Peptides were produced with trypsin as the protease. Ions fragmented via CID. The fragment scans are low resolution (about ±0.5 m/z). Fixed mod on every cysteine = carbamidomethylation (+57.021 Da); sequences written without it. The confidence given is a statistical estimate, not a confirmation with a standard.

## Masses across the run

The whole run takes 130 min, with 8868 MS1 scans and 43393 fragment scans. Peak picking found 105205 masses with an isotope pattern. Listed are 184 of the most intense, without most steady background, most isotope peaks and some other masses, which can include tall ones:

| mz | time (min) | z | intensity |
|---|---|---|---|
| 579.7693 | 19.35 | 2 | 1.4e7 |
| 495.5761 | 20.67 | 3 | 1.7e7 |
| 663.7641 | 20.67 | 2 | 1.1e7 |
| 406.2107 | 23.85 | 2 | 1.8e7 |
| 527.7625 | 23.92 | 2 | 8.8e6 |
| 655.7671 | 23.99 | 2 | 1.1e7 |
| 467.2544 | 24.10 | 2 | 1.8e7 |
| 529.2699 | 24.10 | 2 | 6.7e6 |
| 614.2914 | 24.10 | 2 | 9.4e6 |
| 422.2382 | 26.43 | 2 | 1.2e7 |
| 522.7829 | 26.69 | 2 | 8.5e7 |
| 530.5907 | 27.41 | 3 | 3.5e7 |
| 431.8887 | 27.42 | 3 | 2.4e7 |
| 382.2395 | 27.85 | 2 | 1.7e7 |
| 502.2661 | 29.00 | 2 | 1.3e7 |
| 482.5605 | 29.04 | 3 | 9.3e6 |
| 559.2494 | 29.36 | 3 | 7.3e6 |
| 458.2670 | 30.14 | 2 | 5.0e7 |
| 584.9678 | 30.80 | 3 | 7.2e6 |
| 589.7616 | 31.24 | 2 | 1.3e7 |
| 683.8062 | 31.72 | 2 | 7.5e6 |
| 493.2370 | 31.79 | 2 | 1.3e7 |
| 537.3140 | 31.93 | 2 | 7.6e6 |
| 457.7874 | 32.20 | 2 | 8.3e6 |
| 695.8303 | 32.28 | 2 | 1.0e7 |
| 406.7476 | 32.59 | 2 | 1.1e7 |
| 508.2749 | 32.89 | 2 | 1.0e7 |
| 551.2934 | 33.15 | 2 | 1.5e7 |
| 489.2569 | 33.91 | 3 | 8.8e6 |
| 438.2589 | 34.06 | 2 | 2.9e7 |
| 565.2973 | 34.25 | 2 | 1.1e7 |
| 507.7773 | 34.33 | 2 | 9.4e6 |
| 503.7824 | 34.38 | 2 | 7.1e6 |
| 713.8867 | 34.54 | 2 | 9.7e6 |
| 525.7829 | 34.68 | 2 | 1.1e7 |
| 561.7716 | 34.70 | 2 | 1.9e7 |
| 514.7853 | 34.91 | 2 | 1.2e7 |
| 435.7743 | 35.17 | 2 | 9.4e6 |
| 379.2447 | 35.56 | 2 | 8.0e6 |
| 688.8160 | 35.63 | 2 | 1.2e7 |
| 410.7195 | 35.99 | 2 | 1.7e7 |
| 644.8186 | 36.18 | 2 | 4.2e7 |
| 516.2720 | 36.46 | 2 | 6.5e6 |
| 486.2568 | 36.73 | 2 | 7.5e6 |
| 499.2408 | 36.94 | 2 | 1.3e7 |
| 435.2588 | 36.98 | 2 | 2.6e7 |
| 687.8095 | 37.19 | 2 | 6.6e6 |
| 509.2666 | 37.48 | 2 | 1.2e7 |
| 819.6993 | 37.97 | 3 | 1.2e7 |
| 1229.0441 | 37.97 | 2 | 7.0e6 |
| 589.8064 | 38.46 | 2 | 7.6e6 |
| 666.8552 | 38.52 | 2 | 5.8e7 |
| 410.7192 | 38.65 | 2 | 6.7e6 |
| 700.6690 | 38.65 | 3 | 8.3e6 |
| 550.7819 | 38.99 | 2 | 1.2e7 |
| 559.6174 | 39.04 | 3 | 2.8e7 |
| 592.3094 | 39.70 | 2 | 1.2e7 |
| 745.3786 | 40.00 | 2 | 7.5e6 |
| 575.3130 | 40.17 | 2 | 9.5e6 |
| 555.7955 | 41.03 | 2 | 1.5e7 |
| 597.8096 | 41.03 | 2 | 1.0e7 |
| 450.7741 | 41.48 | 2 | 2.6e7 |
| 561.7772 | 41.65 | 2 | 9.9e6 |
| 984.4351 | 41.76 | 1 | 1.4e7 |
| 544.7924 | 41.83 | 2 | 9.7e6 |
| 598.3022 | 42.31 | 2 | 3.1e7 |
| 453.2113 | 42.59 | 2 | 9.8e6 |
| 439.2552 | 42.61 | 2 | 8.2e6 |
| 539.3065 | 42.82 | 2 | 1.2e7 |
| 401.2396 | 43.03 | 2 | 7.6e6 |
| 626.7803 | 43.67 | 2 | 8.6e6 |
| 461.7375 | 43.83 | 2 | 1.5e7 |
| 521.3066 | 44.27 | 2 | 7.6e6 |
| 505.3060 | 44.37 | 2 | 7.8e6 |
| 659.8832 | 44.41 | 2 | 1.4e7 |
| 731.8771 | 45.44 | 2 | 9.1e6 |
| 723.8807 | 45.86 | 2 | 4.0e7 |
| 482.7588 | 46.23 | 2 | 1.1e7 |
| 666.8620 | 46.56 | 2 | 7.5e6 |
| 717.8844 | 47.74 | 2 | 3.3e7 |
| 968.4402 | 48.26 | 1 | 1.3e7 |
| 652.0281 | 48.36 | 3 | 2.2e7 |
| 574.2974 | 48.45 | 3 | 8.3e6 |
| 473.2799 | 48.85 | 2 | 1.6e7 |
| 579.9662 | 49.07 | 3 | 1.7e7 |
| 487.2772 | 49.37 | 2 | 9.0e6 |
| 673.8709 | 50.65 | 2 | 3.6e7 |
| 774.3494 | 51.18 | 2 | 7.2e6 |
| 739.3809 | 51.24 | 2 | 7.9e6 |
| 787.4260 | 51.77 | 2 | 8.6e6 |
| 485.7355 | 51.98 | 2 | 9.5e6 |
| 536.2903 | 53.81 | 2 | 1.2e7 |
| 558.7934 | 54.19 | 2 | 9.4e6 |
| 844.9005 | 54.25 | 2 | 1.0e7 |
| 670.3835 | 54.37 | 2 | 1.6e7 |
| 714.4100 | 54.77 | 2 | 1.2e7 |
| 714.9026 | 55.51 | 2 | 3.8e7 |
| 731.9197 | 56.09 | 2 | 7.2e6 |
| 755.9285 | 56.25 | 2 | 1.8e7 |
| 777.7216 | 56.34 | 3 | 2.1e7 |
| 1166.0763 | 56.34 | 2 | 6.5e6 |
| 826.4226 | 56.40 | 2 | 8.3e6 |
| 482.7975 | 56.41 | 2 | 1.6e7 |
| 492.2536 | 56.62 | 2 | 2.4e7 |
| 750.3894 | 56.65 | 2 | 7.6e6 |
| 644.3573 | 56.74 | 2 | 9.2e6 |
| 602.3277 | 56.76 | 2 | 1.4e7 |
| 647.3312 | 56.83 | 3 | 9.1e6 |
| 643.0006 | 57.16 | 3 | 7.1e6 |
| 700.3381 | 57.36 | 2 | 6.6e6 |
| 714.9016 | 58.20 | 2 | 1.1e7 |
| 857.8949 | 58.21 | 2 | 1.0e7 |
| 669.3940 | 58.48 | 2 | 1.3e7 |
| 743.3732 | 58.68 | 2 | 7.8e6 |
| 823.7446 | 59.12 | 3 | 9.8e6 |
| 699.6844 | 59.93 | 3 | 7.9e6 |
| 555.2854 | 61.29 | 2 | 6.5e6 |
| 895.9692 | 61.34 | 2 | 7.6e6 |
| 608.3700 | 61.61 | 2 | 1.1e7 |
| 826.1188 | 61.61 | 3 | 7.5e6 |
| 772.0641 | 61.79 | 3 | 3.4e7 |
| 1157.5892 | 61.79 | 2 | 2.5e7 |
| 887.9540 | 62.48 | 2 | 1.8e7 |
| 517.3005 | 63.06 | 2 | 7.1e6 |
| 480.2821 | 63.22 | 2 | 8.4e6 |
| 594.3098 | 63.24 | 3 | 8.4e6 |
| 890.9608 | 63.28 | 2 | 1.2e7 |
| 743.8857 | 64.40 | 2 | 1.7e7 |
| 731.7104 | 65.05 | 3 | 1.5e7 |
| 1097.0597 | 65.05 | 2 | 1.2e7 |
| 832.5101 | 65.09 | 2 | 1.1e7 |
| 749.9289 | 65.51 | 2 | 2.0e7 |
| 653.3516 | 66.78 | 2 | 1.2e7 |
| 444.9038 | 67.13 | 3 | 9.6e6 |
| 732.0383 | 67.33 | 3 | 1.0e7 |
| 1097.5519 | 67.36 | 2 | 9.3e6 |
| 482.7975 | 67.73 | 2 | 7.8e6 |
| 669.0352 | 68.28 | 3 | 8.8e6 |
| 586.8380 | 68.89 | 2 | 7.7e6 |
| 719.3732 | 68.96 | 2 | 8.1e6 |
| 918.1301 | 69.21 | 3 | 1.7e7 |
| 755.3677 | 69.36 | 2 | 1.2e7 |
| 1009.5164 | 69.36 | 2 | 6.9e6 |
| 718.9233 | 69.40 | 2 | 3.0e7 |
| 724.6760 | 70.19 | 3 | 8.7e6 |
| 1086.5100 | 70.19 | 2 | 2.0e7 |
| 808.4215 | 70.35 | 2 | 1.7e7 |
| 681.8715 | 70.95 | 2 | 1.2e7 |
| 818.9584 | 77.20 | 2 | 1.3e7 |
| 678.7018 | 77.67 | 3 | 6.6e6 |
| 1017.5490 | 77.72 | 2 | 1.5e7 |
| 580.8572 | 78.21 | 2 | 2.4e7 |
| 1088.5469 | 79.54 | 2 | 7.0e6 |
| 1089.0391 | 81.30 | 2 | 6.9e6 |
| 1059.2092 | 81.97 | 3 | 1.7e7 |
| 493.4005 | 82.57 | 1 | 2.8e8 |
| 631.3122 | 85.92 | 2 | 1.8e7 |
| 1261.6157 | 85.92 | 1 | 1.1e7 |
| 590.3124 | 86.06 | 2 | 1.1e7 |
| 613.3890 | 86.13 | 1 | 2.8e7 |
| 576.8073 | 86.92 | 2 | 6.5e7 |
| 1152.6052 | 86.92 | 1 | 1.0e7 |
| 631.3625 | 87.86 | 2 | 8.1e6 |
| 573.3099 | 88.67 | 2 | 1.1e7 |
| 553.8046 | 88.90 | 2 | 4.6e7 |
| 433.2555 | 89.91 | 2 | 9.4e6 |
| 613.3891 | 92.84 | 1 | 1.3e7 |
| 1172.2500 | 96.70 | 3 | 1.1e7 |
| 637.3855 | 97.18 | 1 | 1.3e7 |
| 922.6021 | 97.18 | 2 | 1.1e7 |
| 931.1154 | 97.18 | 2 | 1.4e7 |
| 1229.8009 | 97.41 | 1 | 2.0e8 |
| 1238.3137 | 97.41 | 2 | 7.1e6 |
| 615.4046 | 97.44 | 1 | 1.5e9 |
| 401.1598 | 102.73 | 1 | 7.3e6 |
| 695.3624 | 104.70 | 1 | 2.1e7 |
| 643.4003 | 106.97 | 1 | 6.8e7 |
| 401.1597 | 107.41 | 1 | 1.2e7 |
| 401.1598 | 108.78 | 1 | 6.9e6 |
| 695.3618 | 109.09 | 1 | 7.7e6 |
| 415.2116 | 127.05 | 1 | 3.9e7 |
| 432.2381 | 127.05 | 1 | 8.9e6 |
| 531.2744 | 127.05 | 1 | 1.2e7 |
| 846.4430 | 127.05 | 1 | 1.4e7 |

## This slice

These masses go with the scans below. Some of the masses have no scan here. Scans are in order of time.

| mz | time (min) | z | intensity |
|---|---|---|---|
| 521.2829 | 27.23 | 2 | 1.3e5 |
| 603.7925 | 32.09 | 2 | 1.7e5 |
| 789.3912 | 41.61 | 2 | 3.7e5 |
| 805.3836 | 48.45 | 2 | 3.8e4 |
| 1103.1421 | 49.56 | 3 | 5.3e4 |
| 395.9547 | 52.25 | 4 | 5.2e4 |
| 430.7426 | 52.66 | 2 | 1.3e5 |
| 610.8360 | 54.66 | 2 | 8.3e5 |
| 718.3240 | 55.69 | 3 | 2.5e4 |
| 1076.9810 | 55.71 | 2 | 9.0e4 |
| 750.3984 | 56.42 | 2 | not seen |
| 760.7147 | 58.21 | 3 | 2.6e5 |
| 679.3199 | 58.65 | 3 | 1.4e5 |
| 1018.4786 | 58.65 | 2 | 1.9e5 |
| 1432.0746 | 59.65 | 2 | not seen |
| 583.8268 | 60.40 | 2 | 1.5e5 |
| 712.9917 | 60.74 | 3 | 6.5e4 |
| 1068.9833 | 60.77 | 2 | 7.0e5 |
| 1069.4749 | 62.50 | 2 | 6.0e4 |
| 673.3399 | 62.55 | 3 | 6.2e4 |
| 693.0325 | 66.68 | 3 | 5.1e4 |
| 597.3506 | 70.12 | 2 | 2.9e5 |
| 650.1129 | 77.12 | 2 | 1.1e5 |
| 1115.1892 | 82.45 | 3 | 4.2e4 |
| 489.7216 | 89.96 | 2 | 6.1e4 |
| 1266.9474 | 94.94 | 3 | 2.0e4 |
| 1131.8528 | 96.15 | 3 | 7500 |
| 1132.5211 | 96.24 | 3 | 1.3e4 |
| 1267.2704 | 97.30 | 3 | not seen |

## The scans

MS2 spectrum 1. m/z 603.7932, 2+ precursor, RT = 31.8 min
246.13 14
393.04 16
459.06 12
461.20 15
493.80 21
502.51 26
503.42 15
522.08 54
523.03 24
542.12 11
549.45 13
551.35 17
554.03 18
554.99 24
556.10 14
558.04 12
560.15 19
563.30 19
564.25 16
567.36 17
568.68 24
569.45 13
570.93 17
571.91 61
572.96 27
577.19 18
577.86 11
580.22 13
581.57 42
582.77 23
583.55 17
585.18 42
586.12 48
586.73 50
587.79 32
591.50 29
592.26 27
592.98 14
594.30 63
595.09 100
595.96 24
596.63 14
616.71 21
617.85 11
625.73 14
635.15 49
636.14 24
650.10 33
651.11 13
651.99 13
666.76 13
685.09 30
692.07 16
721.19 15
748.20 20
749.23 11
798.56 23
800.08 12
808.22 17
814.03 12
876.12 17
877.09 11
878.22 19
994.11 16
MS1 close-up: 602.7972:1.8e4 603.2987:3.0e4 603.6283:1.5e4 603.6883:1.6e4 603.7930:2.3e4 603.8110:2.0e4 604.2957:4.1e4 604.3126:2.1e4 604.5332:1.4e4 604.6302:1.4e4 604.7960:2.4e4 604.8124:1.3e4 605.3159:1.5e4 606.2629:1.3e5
Fragment assignments: y2 +AR 246.13; y3 +M(ox) 393.04; y4 +E 522.08; y5 +L 635.15; y6 +L 748.20; y7 +Q 876.12; y9^2 +DQ 560.15; b4 459.06; b5 +L 571.91; b6 +L 685.09; b7 +E 814.03; b5-H2O 554.03; b5-NH3 554.99; precursor-H2O^2 595.09; y4 iso1 523.03; b5 iso1 572.96; y5 iso1 636.14; y6 iso1 749.23; y7 iso1 877.09
Top hit: SDQQLLEM(ox)AR
Conf.: 99%
Alternative assignments: none found

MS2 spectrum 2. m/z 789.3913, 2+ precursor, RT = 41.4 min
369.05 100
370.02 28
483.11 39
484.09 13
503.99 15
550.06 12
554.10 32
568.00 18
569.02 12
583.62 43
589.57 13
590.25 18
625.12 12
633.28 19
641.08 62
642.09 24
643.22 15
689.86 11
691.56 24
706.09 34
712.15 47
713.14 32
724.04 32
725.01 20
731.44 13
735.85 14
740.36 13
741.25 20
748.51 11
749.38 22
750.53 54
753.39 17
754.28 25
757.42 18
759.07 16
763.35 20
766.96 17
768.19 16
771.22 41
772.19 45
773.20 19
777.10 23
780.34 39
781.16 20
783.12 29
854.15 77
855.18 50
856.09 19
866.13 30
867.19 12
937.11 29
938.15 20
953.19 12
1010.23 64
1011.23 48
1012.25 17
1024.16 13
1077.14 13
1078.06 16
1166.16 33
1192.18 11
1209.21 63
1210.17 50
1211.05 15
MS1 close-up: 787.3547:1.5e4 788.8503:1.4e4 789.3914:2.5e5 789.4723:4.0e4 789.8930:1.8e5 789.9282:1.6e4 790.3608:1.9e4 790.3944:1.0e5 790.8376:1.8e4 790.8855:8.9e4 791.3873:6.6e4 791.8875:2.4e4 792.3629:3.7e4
Fragment assignments: y3 +PPR 369.05; y4 +N 483.11; y5 +A 554.10; y6 +S 641.08; y7 +A 712.15; y8 +A 783.12; y9 +A 854.15; y10 +V 953.19; y11 +G 1010.23; b5 568.00; b6 +G 625.12; b7 +V 724.04; b9 +AA 866.13; b10 +A 937.11; b11 +S 1024.16; b13 +AN 1209.21; b5-H2O 550.06; b7-H2O 706.09; b8-H2O 777.10; b13-NH3 1192.18; precursor-H2O^2 780.34; y3 iso1 370.02; y4 iso1 484.09; y6 iso1 642.09; y9 iso1 855.18; b9 iso1 867.19; b10 iso1 938.15; y11 iso1 1011.23; b13 iso1 1210.17
Top hit: M(ox)GSYLGVAAASANPPR
Conf.: 99%
Alternative assignments: none found

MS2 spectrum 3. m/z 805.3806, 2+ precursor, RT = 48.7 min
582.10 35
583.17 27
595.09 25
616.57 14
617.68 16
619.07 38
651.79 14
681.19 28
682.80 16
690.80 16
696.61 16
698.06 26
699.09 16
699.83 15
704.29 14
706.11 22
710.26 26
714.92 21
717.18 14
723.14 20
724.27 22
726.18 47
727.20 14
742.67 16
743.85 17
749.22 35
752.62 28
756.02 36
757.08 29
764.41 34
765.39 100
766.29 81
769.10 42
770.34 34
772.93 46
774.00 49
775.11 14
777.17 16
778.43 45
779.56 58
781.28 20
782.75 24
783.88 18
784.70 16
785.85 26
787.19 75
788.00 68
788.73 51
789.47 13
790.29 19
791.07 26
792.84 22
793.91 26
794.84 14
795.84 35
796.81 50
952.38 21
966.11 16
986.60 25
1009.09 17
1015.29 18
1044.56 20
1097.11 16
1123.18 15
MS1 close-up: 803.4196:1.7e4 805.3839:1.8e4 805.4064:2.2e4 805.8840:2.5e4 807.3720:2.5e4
Fragment assignments: y4 582.10; y5 +V 681.19; precursor-H2O^2 796.81
Top hit: ASQLEDGDIVCFQK
Conf.: 90%
Alternative assignments: none found

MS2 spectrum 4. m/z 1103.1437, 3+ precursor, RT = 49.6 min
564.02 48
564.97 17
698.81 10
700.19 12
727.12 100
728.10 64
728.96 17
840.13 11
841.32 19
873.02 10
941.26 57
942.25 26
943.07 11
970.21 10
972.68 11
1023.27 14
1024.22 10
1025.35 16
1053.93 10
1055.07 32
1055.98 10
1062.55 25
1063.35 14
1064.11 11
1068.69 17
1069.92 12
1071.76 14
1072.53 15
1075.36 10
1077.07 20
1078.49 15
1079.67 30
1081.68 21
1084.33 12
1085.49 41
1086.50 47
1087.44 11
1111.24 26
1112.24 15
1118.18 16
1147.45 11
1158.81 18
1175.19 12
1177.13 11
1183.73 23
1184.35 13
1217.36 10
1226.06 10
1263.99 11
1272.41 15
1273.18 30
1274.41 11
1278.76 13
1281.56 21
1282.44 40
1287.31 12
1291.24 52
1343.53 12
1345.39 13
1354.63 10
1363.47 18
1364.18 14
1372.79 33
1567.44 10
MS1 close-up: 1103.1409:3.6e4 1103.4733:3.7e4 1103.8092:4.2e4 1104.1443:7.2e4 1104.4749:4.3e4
Fragment assignments: y4 564.02; y5 +Y 727.12; y6 +I 840.13; y7 +T 941.26; y9 +GL 1111.24; y20^2 1158.81; y22^2 +QE 1287.31; y23^2 +I 1343.53; b18^2 970.21; b22^2 1183.73; b24^2 +TI 1291.24; b25^2 +Y 1372.79; b28^2 +PYE 1567.44; b19-H2O^2 1025.35; b25-H2O^2 1363.47; y4 iso1 564.97; y7 iso1 942.25; y9 iso1 1112.24
Top hit: ENSM(ox)GSIQEDSKEGEGEDEEGLTIYPYER
Conf.: 90%
Alternative assignments: none found

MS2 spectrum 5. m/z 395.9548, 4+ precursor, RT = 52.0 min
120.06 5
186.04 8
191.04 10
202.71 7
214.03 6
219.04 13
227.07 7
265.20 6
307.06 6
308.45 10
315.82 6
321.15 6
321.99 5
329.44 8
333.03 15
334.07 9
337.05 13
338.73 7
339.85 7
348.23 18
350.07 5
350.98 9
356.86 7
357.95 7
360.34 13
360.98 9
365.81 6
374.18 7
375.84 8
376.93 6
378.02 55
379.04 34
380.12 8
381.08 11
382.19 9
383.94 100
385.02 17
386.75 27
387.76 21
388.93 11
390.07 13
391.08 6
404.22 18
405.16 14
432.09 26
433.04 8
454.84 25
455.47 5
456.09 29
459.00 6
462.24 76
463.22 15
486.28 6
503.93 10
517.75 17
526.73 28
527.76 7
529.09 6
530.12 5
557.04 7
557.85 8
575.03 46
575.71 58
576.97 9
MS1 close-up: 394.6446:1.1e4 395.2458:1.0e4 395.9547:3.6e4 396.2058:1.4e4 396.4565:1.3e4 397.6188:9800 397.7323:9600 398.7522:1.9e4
Fragment assignments: y5^2 348.23; y7^2 +DI 462.24; y8^2 +E 526.73; y9^2 +P 575.71; y9^3 383.94; b2 +AF 219.04; b3 +N 333.03; b4 +V 432.09; b5 +P 529.09; a2 191.04; b7-H2O^2 or y9-H2O^3 378.02; imm F 120.06; b4 iso1 433.04
Top hit: AFNVPEDIVHHFR
Conf.: 99%
Alternative assignments: none found

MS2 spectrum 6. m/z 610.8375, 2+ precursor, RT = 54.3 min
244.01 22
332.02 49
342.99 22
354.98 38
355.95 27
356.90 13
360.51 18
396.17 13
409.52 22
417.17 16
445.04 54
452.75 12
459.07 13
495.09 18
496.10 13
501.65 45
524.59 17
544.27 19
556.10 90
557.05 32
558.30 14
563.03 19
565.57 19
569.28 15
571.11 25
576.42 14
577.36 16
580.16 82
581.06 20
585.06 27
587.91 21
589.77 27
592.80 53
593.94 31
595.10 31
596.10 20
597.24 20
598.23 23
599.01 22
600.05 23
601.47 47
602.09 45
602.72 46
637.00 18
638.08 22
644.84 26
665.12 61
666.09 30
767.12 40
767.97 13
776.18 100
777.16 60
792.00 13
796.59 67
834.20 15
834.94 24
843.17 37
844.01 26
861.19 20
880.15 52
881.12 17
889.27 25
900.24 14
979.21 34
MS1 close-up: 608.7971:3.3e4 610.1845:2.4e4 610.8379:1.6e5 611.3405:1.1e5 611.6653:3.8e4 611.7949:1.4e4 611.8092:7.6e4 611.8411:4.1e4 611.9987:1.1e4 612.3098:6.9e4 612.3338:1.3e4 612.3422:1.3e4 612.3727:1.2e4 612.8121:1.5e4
Fragment assignments: y5 459.07; y6 +P 556.10; y8 +YG 776.18; y9 +L 889.27; y10^2 +L 501.65; b3 +AFL 332.02; b6 +LYG 665.12; a4 417.17; a5 580.16; b4 or y9^2 445.04; precursor-H2O^2 601.47; y6 iso1 557.05; b6 iso1 666.09; y8 iso1 777.16
Top hit: AFLLYGPPGTGK
Conf.: 40%
Alternative assignments: another sequence or form - 60%

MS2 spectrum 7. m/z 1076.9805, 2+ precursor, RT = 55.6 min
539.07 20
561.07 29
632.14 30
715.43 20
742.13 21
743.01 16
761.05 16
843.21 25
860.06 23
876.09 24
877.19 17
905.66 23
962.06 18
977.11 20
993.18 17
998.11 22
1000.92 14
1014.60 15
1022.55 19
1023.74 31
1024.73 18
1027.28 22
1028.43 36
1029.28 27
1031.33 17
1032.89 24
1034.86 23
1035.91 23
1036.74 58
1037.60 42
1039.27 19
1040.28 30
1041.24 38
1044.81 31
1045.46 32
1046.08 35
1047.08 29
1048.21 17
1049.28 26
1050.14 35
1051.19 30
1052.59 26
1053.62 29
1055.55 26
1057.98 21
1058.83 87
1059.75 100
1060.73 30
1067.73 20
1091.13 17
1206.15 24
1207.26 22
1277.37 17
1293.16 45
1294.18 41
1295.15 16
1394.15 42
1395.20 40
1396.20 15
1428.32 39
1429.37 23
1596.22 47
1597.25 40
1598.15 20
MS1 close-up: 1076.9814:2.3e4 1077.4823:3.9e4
Fragment assignments: y5 561.07; y6 +A 632.14; y7 +E 761.05; y8 +D 876.09; y9 +T 977.11; y10 +N 1091.13; y11 +D 1206.15; y12 +S 1293.16; y13 +T 1394.15; y14 +W(ox) 1596.22; y16^2 +TL 905.66; y17^2 +L 962.06; b7 860.06; b11 1277.37; b5-H2O 539.07; b6-NH3 742.13; b7-NH3 843.21; precursor-H2O^2 1067.73; y8 iso1 877.19; y11 iso1 1207.26; y12 iso1 1294.18; y13 iso1 1395.20; y14 iso1 1597.25
Top hit: DNLTLW(ox)TSDNTDEAGDEIK
Conf.: 90%
Alternative assignments: none found

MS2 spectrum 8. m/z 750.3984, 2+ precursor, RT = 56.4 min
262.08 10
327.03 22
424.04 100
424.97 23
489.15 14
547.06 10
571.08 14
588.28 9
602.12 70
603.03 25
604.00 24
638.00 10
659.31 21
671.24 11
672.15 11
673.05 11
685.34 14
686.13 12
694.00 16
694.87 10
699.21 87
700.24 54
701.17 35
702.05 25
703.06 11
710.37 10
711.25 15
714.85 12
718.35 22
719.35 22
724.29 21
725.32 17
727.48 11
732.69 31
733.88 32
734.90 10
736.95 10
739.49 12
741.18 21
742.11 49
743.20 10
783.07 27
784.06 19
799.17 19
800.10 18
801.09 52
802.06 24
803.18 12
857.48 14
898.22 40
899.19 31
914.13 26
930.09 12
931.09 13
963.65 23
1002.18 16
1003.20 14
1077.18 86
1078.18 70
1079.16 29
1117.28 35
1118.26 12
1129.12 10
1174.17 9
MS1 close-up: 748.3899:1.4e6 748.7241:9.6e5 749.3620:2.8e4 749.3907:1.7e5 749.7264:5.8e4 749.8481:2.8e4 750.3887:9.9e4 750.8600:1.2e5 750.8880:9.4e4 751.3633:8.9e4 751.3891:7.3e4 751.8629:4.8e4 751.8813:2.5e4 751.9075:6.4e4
Fragment assignments: y5 602.12; y9 1002.18; y13^2 714.85; b8 799.17; b9 +V 898.22; precursor-H2O^2 741.18; precursor-NH3^2 742.11; y5 iso1 603.03
Top hit: ADLVVSDVVPVACR
Conf.: 90%
Alternative assignments: none found

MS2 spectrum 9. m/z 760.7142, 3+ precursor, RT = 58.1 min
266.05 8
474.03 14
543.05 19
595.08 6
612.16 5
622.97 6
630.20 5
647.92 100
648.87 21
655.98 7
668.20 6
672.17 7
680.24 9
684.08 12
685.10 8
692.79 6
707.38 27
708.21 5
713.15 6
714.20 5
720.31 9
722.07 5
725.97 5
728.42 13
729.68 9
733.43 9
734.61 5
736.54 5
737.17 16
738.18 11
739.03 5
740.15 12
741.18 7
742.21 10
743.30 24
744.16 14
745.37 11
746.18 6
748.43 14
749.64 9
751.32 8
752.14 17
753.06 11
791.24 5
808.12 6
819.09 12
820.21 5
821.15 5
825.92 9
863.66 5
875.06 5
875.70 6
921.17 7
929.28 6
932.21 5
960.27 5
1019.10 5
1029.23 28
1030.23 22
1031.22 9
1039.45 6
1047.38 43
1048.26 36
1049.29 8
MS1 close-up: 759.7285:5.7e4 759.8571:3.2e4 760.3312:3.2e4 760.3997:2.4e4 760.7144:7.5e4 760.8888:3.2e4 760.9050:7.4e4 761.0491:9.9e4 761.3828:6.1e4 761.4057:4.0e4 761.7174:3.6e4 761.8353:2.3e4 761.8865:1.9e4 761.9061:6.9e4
Fragment assignments: y14^2 825.92; y15^2 +V 875.70; y16^2 +L 932.21; y18^2 +SS 1019.10; y19^2 +G 1047.38; b12^2 622.97; y6-NH3 720.31; b14^2 or y6 737.17
Top hit: SVGSSLVEEDKLDLANSLM(ox)EK
Conf.: 99%
Alternative assignments: none found

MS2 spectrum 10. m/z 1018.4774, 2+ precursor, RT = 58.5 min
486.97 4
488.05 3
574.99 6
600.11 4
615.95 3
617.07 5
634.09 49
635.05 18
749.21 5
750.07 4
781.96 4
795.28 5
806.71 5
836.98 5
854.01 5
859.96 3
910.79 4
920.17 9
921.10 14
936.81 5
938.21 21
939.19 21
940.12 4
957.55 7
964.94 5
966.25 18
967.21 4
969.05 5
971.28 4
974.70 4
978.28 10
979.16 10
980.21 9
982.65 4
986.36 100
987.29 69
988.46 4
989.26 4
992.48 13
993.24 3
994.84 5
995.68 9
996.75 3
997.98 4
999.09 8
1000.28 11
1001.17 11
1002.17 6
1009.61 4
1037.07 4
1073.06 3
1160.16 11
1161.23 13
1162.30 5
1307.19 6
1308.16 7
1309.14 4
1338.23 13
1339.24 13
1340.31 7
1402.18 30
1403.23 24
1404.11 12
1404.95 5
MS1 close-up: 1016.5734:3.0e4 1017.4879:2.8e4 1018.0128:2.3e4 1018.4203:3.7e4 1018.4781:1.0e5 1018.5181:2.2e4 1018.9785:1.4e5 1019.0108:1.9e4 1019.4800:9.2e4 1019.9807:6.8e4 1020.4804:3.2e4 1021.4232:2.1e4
Fragment assignments: y5 634.09; y6 +D 749.21; y10 1160.16; b6 574.99; b13 1402.18; y5-H2O 615.95; y5 iso1 635.05; b13 iso1 1403.23
Top hit: (ac)-GSLM(ox)AGWDSPVKDPNFEK
Conf.: 90%
Alternative assignments: none found

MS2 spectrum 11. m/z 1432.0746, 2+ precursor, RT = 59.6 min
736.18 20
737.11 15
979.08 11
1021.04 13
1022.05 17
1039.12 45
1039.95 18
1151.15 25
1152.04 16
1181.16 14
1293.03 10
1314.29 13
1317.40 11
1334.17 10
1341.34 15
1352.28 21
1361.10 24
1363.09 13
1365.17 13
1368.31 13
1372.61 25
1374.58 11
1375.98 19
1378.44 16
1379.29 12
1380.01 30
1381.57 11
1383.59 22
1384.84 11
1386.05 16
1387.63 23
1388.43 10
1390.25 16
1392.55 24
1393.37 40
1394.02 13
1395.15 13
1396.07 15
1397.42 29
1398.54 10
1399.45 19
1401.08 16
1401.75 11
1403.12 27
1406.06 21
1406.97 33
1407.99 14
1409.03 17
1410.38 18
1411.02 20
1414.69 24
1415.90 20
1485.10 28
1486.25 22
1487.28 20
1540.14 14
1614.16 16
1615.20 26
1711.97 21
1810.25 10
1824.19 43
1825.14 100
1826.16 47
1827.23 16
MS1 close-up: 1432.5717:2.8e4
Fragment assignments: y6 736.18; y8 +NE 979.08; y10 +GD 1151.15; y11 +Y 1314.29; y25^2 1374.58; b10 1039.12; b13 +PLE 1378.44; y12-H2O 1410.38; b10-H2O 1021.04; b10 iso1 1039.95; y10 iso1 1152.04; b13 iso1 1379.29
Top hit: DDTGDFDSGEPLEGNYGDNEPDDYVK
Conf.: 90%
Alternative assignments: none found

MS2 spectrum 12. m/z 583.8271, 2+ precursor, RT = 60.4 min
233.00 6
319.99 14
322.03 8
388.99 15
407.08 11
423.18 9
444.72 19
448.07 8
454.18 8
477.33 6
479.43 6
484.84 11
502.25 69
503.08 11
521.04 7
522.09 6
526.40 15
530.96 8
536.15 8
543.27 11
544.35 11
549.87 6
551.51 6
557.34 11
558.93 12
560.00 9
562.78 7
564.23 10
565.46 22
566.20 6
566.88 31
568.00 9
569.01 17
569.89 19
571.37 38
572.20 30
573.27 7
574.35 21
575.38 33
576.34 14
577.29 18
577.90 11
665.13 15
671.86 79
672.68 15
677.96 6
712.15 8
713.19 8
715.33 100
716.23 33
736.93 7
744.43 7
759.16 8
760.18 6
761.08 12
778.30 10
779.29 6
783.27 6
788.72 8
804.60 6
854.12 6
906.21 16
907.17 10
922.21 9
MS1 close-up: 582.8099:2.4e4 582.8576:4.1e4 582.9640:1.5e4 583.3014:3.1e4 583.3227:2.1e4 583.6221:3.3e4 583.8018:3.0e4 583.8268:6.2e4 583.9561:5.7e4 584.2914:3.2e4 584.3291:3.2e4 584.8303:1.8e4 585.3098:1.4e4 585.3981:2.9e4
Fragment assignments: y3 +YLK 423.18; y4 +L 536.15; y5 +E 665.13; y6 +I 778.30; y7 +Q 906.21; b3 +YPQ 388.99; a2 233.00; y8^2 or b4 502.25; y6 iso1 779.29
Top hit: YPQIELYLK
Conf.: 99%
Alternative assignments: none found

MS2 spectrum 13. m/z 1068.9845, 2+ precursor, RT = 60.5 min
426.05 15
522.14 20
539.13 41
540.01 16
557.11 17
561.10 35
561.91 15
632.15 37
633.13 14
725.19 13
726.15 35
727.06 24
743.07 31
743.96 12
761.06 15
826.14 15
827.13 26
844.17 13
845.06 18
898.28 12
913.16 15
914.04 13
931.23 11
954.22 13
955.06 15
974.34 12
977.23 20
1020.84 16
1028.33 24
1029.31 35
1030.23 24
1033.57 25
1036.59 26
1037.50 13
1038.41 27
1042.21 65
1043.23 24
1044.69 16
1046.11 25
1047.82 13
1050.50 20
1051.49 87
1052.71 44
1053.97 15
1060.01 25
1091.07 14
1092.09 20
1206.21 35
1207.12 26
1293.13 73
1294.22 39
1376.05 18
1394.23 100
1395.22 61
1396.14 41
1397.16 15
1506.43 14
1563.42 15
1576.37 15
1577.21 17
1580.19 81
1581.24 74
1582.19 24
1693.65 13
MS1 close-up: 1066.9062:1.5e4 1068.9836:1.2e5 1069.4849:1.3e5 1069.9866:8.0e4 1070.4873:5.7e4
Against scan 7, the neutral mass is about 15.99 Da lighter. Shared peaks include scan 7's y5, y6, y7, y9, y10, y11, y12 and y13. Moved by the same mass, divided by the ion's charge: that scan's b7 to 844.17, y14 to 1580.19, y17^2 to 954.22.
Fragment assignments: y5 561.10; y6 +A 632.15; y7 +E 761.06; y9 +TD 977.23; y10 +N 1091.07; y11 +D 1206.21; y12 +S 1293.13; y13 +T 1394.23; y14 +W 1580.19; y15 +L 1693.65; y17^2 +LT 954.22; b5 557.11; b6 +W 743.07; b7 +T 844.17; b8 +S 931.23; b9 +D 1046.11; b14 1576.37; y14-NH3 1563.42; b4-H2O 426.05; b5-H2O 539.13; b6-H2O 725.19; b6-NH3 726.15; b7-H2O 826.14; b7-NH3 827.13; b8-H2O 913.16; precursor-H2O^2 1060.01; y5 iso1 561.91; y6 iso1 633.13; b6 iso1 743.96; y11 iso1 1207.12; y12 iso1 1294.22; y13 iso1 1395.22; b14 iso1 1577.21; y14 iso1 1581.24
Top hit: DNLTLWTSDNTDEAGDEIK
Conf.: 99%
Alternative assignments: none found

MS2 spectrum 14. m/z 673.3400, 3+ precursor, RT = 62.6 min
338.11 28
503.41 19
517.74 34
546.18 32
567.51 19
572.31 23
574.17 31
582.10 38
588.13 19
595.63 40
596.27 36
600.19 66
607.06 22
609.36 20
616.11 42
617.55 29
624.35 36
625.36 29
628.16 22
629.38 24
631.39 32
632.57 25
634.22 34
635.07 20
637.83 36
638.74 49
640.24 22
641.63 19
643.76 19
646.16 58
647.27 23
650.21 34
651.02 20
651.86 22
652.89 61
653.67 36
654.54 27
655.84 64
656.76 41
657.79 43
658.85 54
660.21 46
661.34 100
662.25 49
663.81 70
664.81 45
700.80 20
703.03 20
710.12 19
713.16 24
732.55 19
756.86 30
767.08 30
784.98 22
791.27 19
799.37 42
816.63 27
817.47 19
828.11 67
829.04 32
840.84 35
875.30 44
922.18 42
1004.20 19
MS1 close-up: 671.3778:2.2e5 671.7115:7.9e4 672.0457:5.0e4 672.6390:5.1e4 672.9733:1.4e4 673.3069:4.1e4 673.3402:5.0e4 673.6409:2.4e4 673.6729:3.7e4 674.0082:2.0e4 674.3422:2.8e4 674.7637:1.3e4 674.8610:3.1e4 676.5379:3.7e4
Fragment assignments: y2 +YR 338.11; y4 +DM(ox) 600.19; y5 +L 713.16; b9^2 517.74; b10^2 +G 546.18; b11^2 +V 596.27; b13^2 +DL 710.12; b15^2 +DM(ox) 840.84; b13-H2O^2 700.80
Top hit: NLHVLSQIEGVDLDM(ox)YR
Conf.: 95%
Alternative assignments: none found

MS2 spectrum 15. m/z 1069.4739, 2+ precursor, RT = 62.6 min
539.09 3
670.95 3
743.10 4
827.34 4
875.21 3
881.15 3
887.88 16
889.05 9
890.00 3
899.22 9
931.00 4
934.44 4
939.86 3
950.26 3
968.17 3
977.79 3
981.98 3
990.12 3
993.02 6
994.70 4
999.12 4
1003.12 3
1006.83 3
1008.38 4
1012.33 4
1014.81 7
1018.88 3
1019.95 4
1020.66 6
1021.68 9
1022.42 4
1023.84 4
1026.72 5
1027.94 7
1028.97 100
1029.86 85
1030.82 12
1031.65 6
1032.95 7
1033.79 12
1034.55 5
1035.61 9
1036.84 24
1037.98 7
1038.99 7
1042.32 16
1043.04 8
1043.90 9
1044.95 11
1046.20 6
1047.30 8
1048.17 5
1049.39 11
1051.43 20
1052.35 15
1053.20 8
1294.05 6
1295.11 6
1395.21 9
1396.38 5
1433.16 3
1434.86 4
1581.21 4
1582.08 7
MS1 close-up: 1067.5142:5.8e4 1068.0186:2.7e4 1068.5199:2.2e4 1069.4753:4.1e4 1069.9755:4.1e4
Fragment assignments: b7-NH3 827.34
Top hit: DNLTLWTSDN(deam)TDEAGDEIK
Conf.: 30%
Alternative assignments: another sequence or form - 70%

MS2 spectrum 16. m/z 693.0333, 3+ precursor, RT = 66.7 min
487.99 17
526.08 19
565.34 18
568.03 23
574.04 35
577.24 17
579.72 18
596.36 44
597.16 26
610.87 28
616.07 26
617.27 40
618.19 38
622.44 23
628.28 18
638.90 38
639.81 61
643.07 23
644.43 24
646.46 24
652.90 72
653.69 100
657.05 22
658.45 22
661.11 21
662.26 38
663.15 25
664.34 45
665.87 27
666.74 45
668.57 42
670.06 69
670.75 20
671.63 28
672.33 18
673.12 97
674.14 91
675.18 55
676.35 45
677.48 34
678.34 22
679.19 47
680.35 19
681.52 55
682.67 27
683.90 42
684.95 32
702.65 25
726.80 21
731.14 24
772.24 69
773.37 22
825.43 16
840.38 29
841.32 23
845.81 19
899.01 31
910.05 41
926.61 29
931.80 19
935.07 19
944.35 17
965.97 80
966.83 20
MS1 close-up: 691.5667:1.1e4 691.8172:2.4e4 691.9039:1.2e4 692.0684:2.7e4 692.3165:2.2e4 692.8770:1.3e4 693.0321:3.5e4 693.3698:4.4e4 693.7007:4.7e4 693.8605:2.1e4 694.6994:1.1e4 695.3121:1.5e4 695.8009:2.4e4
Fragment assignments: y7 772.24; y11^2 574.04; y16^2 840.38; b13^2 653.69; b19^2 965.97; y7 iso1 773.37
Top hit: AVLNPM(ox)AAM(ox)FGGIVGQEVLK
Conf.: 90%
Alternative assignments: none found

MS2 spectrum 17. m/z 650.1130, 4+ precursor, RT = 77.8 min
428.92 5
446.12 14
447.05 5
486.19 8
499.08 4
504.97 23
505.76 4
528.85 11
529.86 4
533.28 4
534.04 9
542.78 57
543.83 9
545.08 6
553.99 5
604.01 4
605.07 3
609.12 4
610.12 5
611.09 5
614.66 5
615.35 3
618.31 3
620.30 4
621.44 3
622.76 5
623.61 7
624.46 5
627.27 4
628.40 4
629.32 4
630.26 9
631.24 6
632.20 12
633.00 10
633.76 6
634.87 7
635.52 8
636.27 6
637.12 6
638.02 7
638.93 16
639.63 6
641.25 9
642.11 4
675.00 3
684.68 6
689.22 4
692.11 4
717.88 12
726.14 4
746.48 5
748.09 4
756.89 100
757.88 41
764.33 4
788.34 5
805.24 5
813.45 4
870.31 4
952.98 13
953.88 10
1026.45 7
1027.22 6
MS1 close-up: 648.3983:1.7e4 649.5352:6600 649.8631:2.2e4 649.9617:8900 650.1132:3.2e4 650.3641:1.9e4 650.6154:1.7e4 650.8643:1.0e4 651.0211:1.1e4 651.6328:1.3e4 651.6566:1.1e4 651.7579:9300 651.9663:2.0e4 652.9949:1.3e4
Fragment assignments: y4 446.12; y13^2 756.89; y13^3 504.97; b17^2 952.98; b19^3 +FV 717.88; b10^2 or y14^3 542.78; y4 iso1 447.05
Top hit: SPPHIPEVNIPERPVLEFVSALR with an M+1 precursor
Conf.: 90%
Alternative assignments: none found

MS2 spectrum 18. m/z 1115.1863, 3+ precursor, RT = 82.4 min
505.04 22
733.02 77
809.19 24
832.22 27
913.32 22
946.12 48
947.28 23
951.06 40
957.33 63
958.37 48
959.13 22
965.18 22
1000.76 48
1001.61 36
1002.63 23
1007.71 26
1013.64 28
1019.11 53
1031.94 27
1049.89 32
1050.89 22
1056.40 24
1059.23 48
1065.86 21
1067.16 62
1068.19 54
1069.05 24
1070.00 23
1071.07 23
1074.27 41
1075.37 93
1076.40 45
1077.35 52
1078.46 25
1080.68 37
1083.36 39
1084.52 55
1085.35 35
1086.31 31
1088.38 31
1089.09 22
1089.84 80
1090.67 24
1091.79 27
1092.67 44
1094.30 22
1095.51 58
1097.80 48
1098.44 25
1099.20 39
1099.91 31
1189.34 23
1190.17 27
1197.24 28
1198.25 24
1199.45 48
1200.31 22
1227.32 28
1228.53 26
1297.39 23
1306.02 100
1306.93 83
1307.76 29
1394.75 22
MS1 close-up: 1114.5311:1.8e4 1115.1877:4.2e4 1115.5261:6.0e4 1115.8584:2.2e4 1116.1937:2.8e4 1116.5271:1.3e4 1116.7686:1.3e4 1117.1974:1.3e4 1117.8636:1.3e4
Fragment assignments: y4 505.04; y6 +DL 733.02; y7 +V 832.22; y8 +N 946.12; y10 +GA 1074.27; y11 +D 1189.34; y19^2 1059.23; y21^2 +EM(ox) 1197.24; b11 1227.32; b16^2 913.32; b18^2 +AE 1013.64; b22^2 1199.45; b24^2 +NV 1306.02; y8 iso1 947.28
Top hit: LVGNIVEILEM(ox)NPEEEAEEDGANVDLDSQR
Conf.: 90%
Alternative assignments: none found

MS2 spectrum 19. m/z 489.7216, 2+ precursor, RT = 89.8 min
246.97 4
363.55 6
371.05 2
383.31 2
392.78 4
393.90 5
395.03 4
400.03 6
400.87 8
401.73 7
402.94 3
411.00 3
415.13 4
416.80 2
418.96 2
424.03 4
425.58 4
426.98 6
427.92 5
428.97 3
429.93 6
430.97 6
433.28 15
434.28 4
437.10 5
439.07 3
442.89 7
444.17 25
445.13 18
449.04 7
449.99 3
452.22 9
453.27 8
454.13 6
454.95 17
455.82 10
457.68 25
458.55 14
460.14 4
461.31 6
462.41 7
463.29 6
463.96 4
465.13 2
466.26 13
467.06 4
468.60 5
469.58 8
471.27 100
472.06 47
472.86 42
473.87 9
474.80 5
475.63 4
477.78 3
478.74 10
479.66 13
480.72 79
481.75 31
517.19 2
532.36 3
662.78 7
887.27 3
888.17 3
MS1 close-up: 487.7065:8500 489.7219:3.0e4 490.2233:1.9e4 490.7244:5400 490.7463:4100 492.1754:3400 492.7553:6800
Fragment assignments: none
Top hit: unidentified

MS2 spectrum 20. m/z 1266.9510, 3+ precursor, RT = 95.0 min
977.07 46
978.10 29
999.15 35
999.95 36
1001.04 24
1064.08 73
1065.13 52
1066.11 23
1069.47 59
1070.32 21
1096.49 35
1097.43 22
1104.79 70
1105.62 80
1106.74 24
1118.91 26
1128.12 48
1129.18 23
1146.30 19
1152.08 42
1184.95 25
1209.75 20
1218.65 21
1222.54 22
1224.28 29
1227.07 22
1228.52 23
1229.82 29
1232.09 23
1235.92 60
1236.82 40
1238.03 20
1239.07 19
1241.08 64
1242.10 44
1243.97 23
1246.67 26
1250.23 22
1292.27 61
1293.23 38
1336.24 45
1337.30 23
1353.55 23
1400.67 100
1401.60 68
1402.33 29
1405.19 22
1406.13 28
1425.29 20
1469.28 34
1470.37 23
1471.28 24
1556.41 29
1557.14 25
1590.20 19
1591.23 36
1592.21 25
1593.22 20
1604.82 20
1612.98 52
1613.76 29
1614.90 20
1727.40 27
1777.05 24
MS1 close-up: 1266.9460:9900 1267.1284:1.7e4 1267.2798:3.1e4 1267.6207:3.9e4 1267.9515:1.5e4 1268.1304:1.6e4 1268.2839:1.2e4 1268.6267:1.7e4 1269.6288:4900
Fragment assignments: y9 999.15; y10 +E 1128.12; y24^2 1353.55; b21^2 1069.47; b22^2 +A 1104.79; b26^2 1336.24; b27^2 +E 1400.67; b30^2 +PTL 1556.41; b31^2 +I 1612.98; y10 iso1 1129.18
Top hit: DLPNGGLANVAATVM(ox)NLHGFEAPSDYEPTLIEVVDN
Conf.: 60%
Alternative assignments: another sequence or form - 40%

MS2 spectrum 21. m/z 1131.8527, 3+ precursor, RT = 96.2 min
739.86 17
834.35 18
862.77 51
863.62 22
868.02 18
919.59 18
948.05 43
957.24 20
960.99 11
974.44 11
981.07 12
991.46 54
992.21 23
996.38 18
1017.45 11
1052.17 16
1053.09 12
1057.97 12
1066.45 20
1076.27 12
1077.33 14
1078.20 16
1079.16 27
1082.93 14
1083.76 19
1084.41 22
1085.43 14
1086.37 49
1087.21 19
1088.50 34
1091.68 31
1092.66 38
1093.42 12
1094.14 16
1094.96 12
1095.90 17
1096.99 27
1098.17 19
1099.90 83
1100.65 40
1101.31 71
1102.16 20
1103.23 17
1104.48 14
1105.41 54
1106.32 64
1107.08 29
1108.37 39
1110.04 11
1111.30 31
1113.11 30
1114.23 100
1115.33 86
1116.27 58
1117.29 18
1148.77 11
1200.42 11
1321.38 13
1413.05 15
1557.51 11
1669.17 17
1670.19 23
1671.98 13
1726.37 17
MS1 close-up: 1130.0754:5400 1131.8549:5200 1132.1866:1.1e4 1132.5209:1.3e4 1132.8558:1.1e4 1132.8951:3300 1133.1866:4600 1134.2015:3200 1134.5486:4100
Fragment assignments: y14^2 862.77; y15^2 +L 919.59; y16^2 +G 948.05; y17^2 +S 991.46; y19^2 +DI 1105.41; b8 996.38
Top hit: M(ox)SFEEQDLTSDISGLGPFELEALQDWEYK
Conf.: 90%
Alternative assignments: none found

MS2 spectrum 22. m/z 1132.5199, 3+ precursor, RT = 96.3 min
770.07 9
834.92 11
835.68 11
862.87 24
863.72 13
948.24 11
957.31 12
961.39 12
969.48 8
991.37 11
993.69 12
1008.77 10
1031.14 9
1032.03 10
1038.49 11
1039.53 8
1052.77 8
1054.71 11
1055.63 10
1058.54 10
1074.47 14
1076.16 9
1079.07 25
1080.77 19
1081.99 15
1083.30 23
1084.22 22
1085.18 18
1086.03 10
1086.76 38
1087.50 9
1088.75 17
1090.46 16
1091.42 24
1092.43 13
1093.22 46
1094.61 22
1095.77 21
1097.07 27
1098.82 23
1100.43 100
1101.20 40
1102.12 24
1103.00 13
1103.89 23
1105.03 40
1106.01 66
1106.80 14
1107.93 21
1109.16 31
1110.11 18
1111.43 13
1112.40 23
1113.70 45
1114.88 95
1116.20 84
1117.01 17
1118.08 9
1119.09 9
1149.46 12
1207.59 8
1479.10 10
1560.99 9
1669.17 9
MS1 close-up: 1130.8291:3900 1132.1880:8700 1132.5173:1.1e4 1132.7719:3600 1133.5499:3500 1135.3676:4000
Fragment assignments: y8 1052.77; y14^2 862.87; y16^2 +GL 948.24; y17^2 +S 991.37; y19^2 +DI 1106.01; y20^2 +S 1149.46; b15^2 835.68
Top hit: M(ox)SFEEQDLTSDISGLGPFELEALQDWEYK with an M+2 precursor
Conf.: 30%
Alternative assignments: another sequence or form - 70%

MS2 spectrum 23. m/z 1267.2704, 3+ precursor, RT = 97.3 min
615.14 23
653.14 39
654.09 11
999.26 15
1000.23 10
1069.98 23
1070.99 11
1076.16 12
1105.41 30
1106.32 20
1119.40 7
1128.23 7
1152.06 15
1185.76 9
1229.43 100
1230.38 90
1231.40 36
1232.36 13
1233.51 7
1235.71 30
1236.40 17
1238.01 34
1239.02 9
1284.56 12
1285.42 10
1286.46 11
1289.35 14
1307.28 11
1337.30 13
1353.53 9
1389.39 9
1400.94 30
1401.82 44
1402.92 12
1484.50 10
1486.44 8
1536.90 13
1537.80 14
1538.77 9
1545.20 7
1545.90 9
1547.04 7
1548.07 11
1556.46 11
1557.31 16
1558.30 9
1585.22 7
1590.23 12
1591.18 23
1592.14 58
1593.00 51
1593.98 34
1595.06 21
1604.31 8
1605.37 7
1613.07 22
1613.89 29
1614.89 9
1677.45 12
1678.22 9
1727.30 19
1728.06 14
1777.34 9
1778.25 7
Fragment assignments: y24^2 1353.53; y25^2 +A 1389.39; b21^2 1069.98; b22^2 +A 1105.41; b27^2 1400.94; b33^2 1727.30; b16-H2O 1537.80; b31-H2O^2 1604.31; b34^2 or y34-H2O^2 1777.34; b16-H2O iso1 1538.77
Top hit: DLPN(deam)GGLANVAATVM(ox)NLHGFEAPSDYEPTLIEVVDN
Conf.: 55%
Alternative assignments: DLPNGGLAN(deam)VAATVM(ox)NLHGFEAPSDYEPTLIEVVDN - 10%; another sequence or form - 35%
The peaks do not settle the modification site.

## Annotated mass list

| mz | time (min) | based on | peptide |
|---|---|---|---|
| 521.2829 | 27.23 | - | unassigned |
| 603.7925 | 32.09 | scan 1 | SDQQLLEM(ox)AR |
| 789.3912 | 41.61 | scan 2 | M(ox)GSYLGVAAASANPPR |
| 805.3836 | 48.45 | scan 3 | ASQLEDGDIVCFQK |
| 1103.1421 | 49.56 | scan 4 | ENSM(ox)GSIQEDSKEGEGEDEEGLTIYPYER |
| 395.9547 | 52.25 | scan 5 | AFNVPEDIVHHFR |
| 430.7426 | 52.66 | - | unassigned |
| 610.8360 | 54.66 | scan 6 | AFLLYGPPGTGK (only a guess) |
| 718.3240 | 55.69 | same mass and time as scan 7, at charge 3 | DNLTLW(ox)TSDNTDEAGDEIK |
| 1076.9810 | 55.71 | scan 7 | DNLTLW(ox)TSDNTDEAGDEIK |
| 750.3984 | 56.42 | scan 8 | ADLVVSDVVPVACR |
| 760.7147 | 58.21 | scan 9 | SVGSSLVEEDKLDLANSLM(ox)EK |
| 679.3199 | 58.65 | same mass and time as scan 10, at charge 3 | (ac)-GSLM(ox)AGWDSPVKDPNFEK |
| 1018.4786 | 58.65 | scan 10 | (ac)-GSLM(ox)AGWDSPVKDPNFEK |
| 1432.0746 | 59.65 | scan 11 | DDTGDFDSGEPLEGNYGDNEPDDYVK |
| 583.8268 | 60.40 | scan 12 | YPQIELYLK |
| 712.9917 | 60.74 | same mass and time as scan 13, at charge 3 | DNLTLWTSDNTDEAGDEIK |
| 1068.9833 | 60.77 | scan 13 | DNLTLWTSDNTDEAGDEIK |
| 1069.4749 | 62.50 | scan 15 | DNLTLWTSDN(deam)TDEAGDEIK (only a guess) |
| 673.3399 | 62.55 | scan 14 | NLHVLSQIEGVDLDM(ox)YR |
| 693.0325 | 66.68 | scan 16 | AVLNPM(ox)AAM(ox)FGGIVGQEVLK |
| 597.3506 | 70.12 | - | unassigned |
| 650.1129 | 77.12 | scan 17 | SPPHIPEVNIPERPVLEFVSALR with an M+1 precursor |
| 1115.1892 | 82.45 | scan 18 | LVGNIVEILEM(ox)NPEEEAEEDGANVDLDSQR |
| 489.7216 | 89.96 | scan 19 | unassigned |
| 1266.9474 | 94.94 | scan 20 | DLPNGGLANVAATVM(ox)NLHGFEAPSDYEPTLIEVVDN (uncertain) |
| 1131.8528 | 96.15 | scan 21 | M(ox)SFEEQDLTSDISGLGPFELEALQDWEYK |
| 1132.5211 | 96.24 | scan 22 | M(ox)SFEEQDLTSDISGLGPFELEALQDWEYK with an M+2 precursor (only a guess) |
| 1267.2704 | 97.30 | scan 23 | DLPN(deam)GGLANVAATVM(ox)NLHGFEAPSDYEPTLIEVVDN (uncertain) |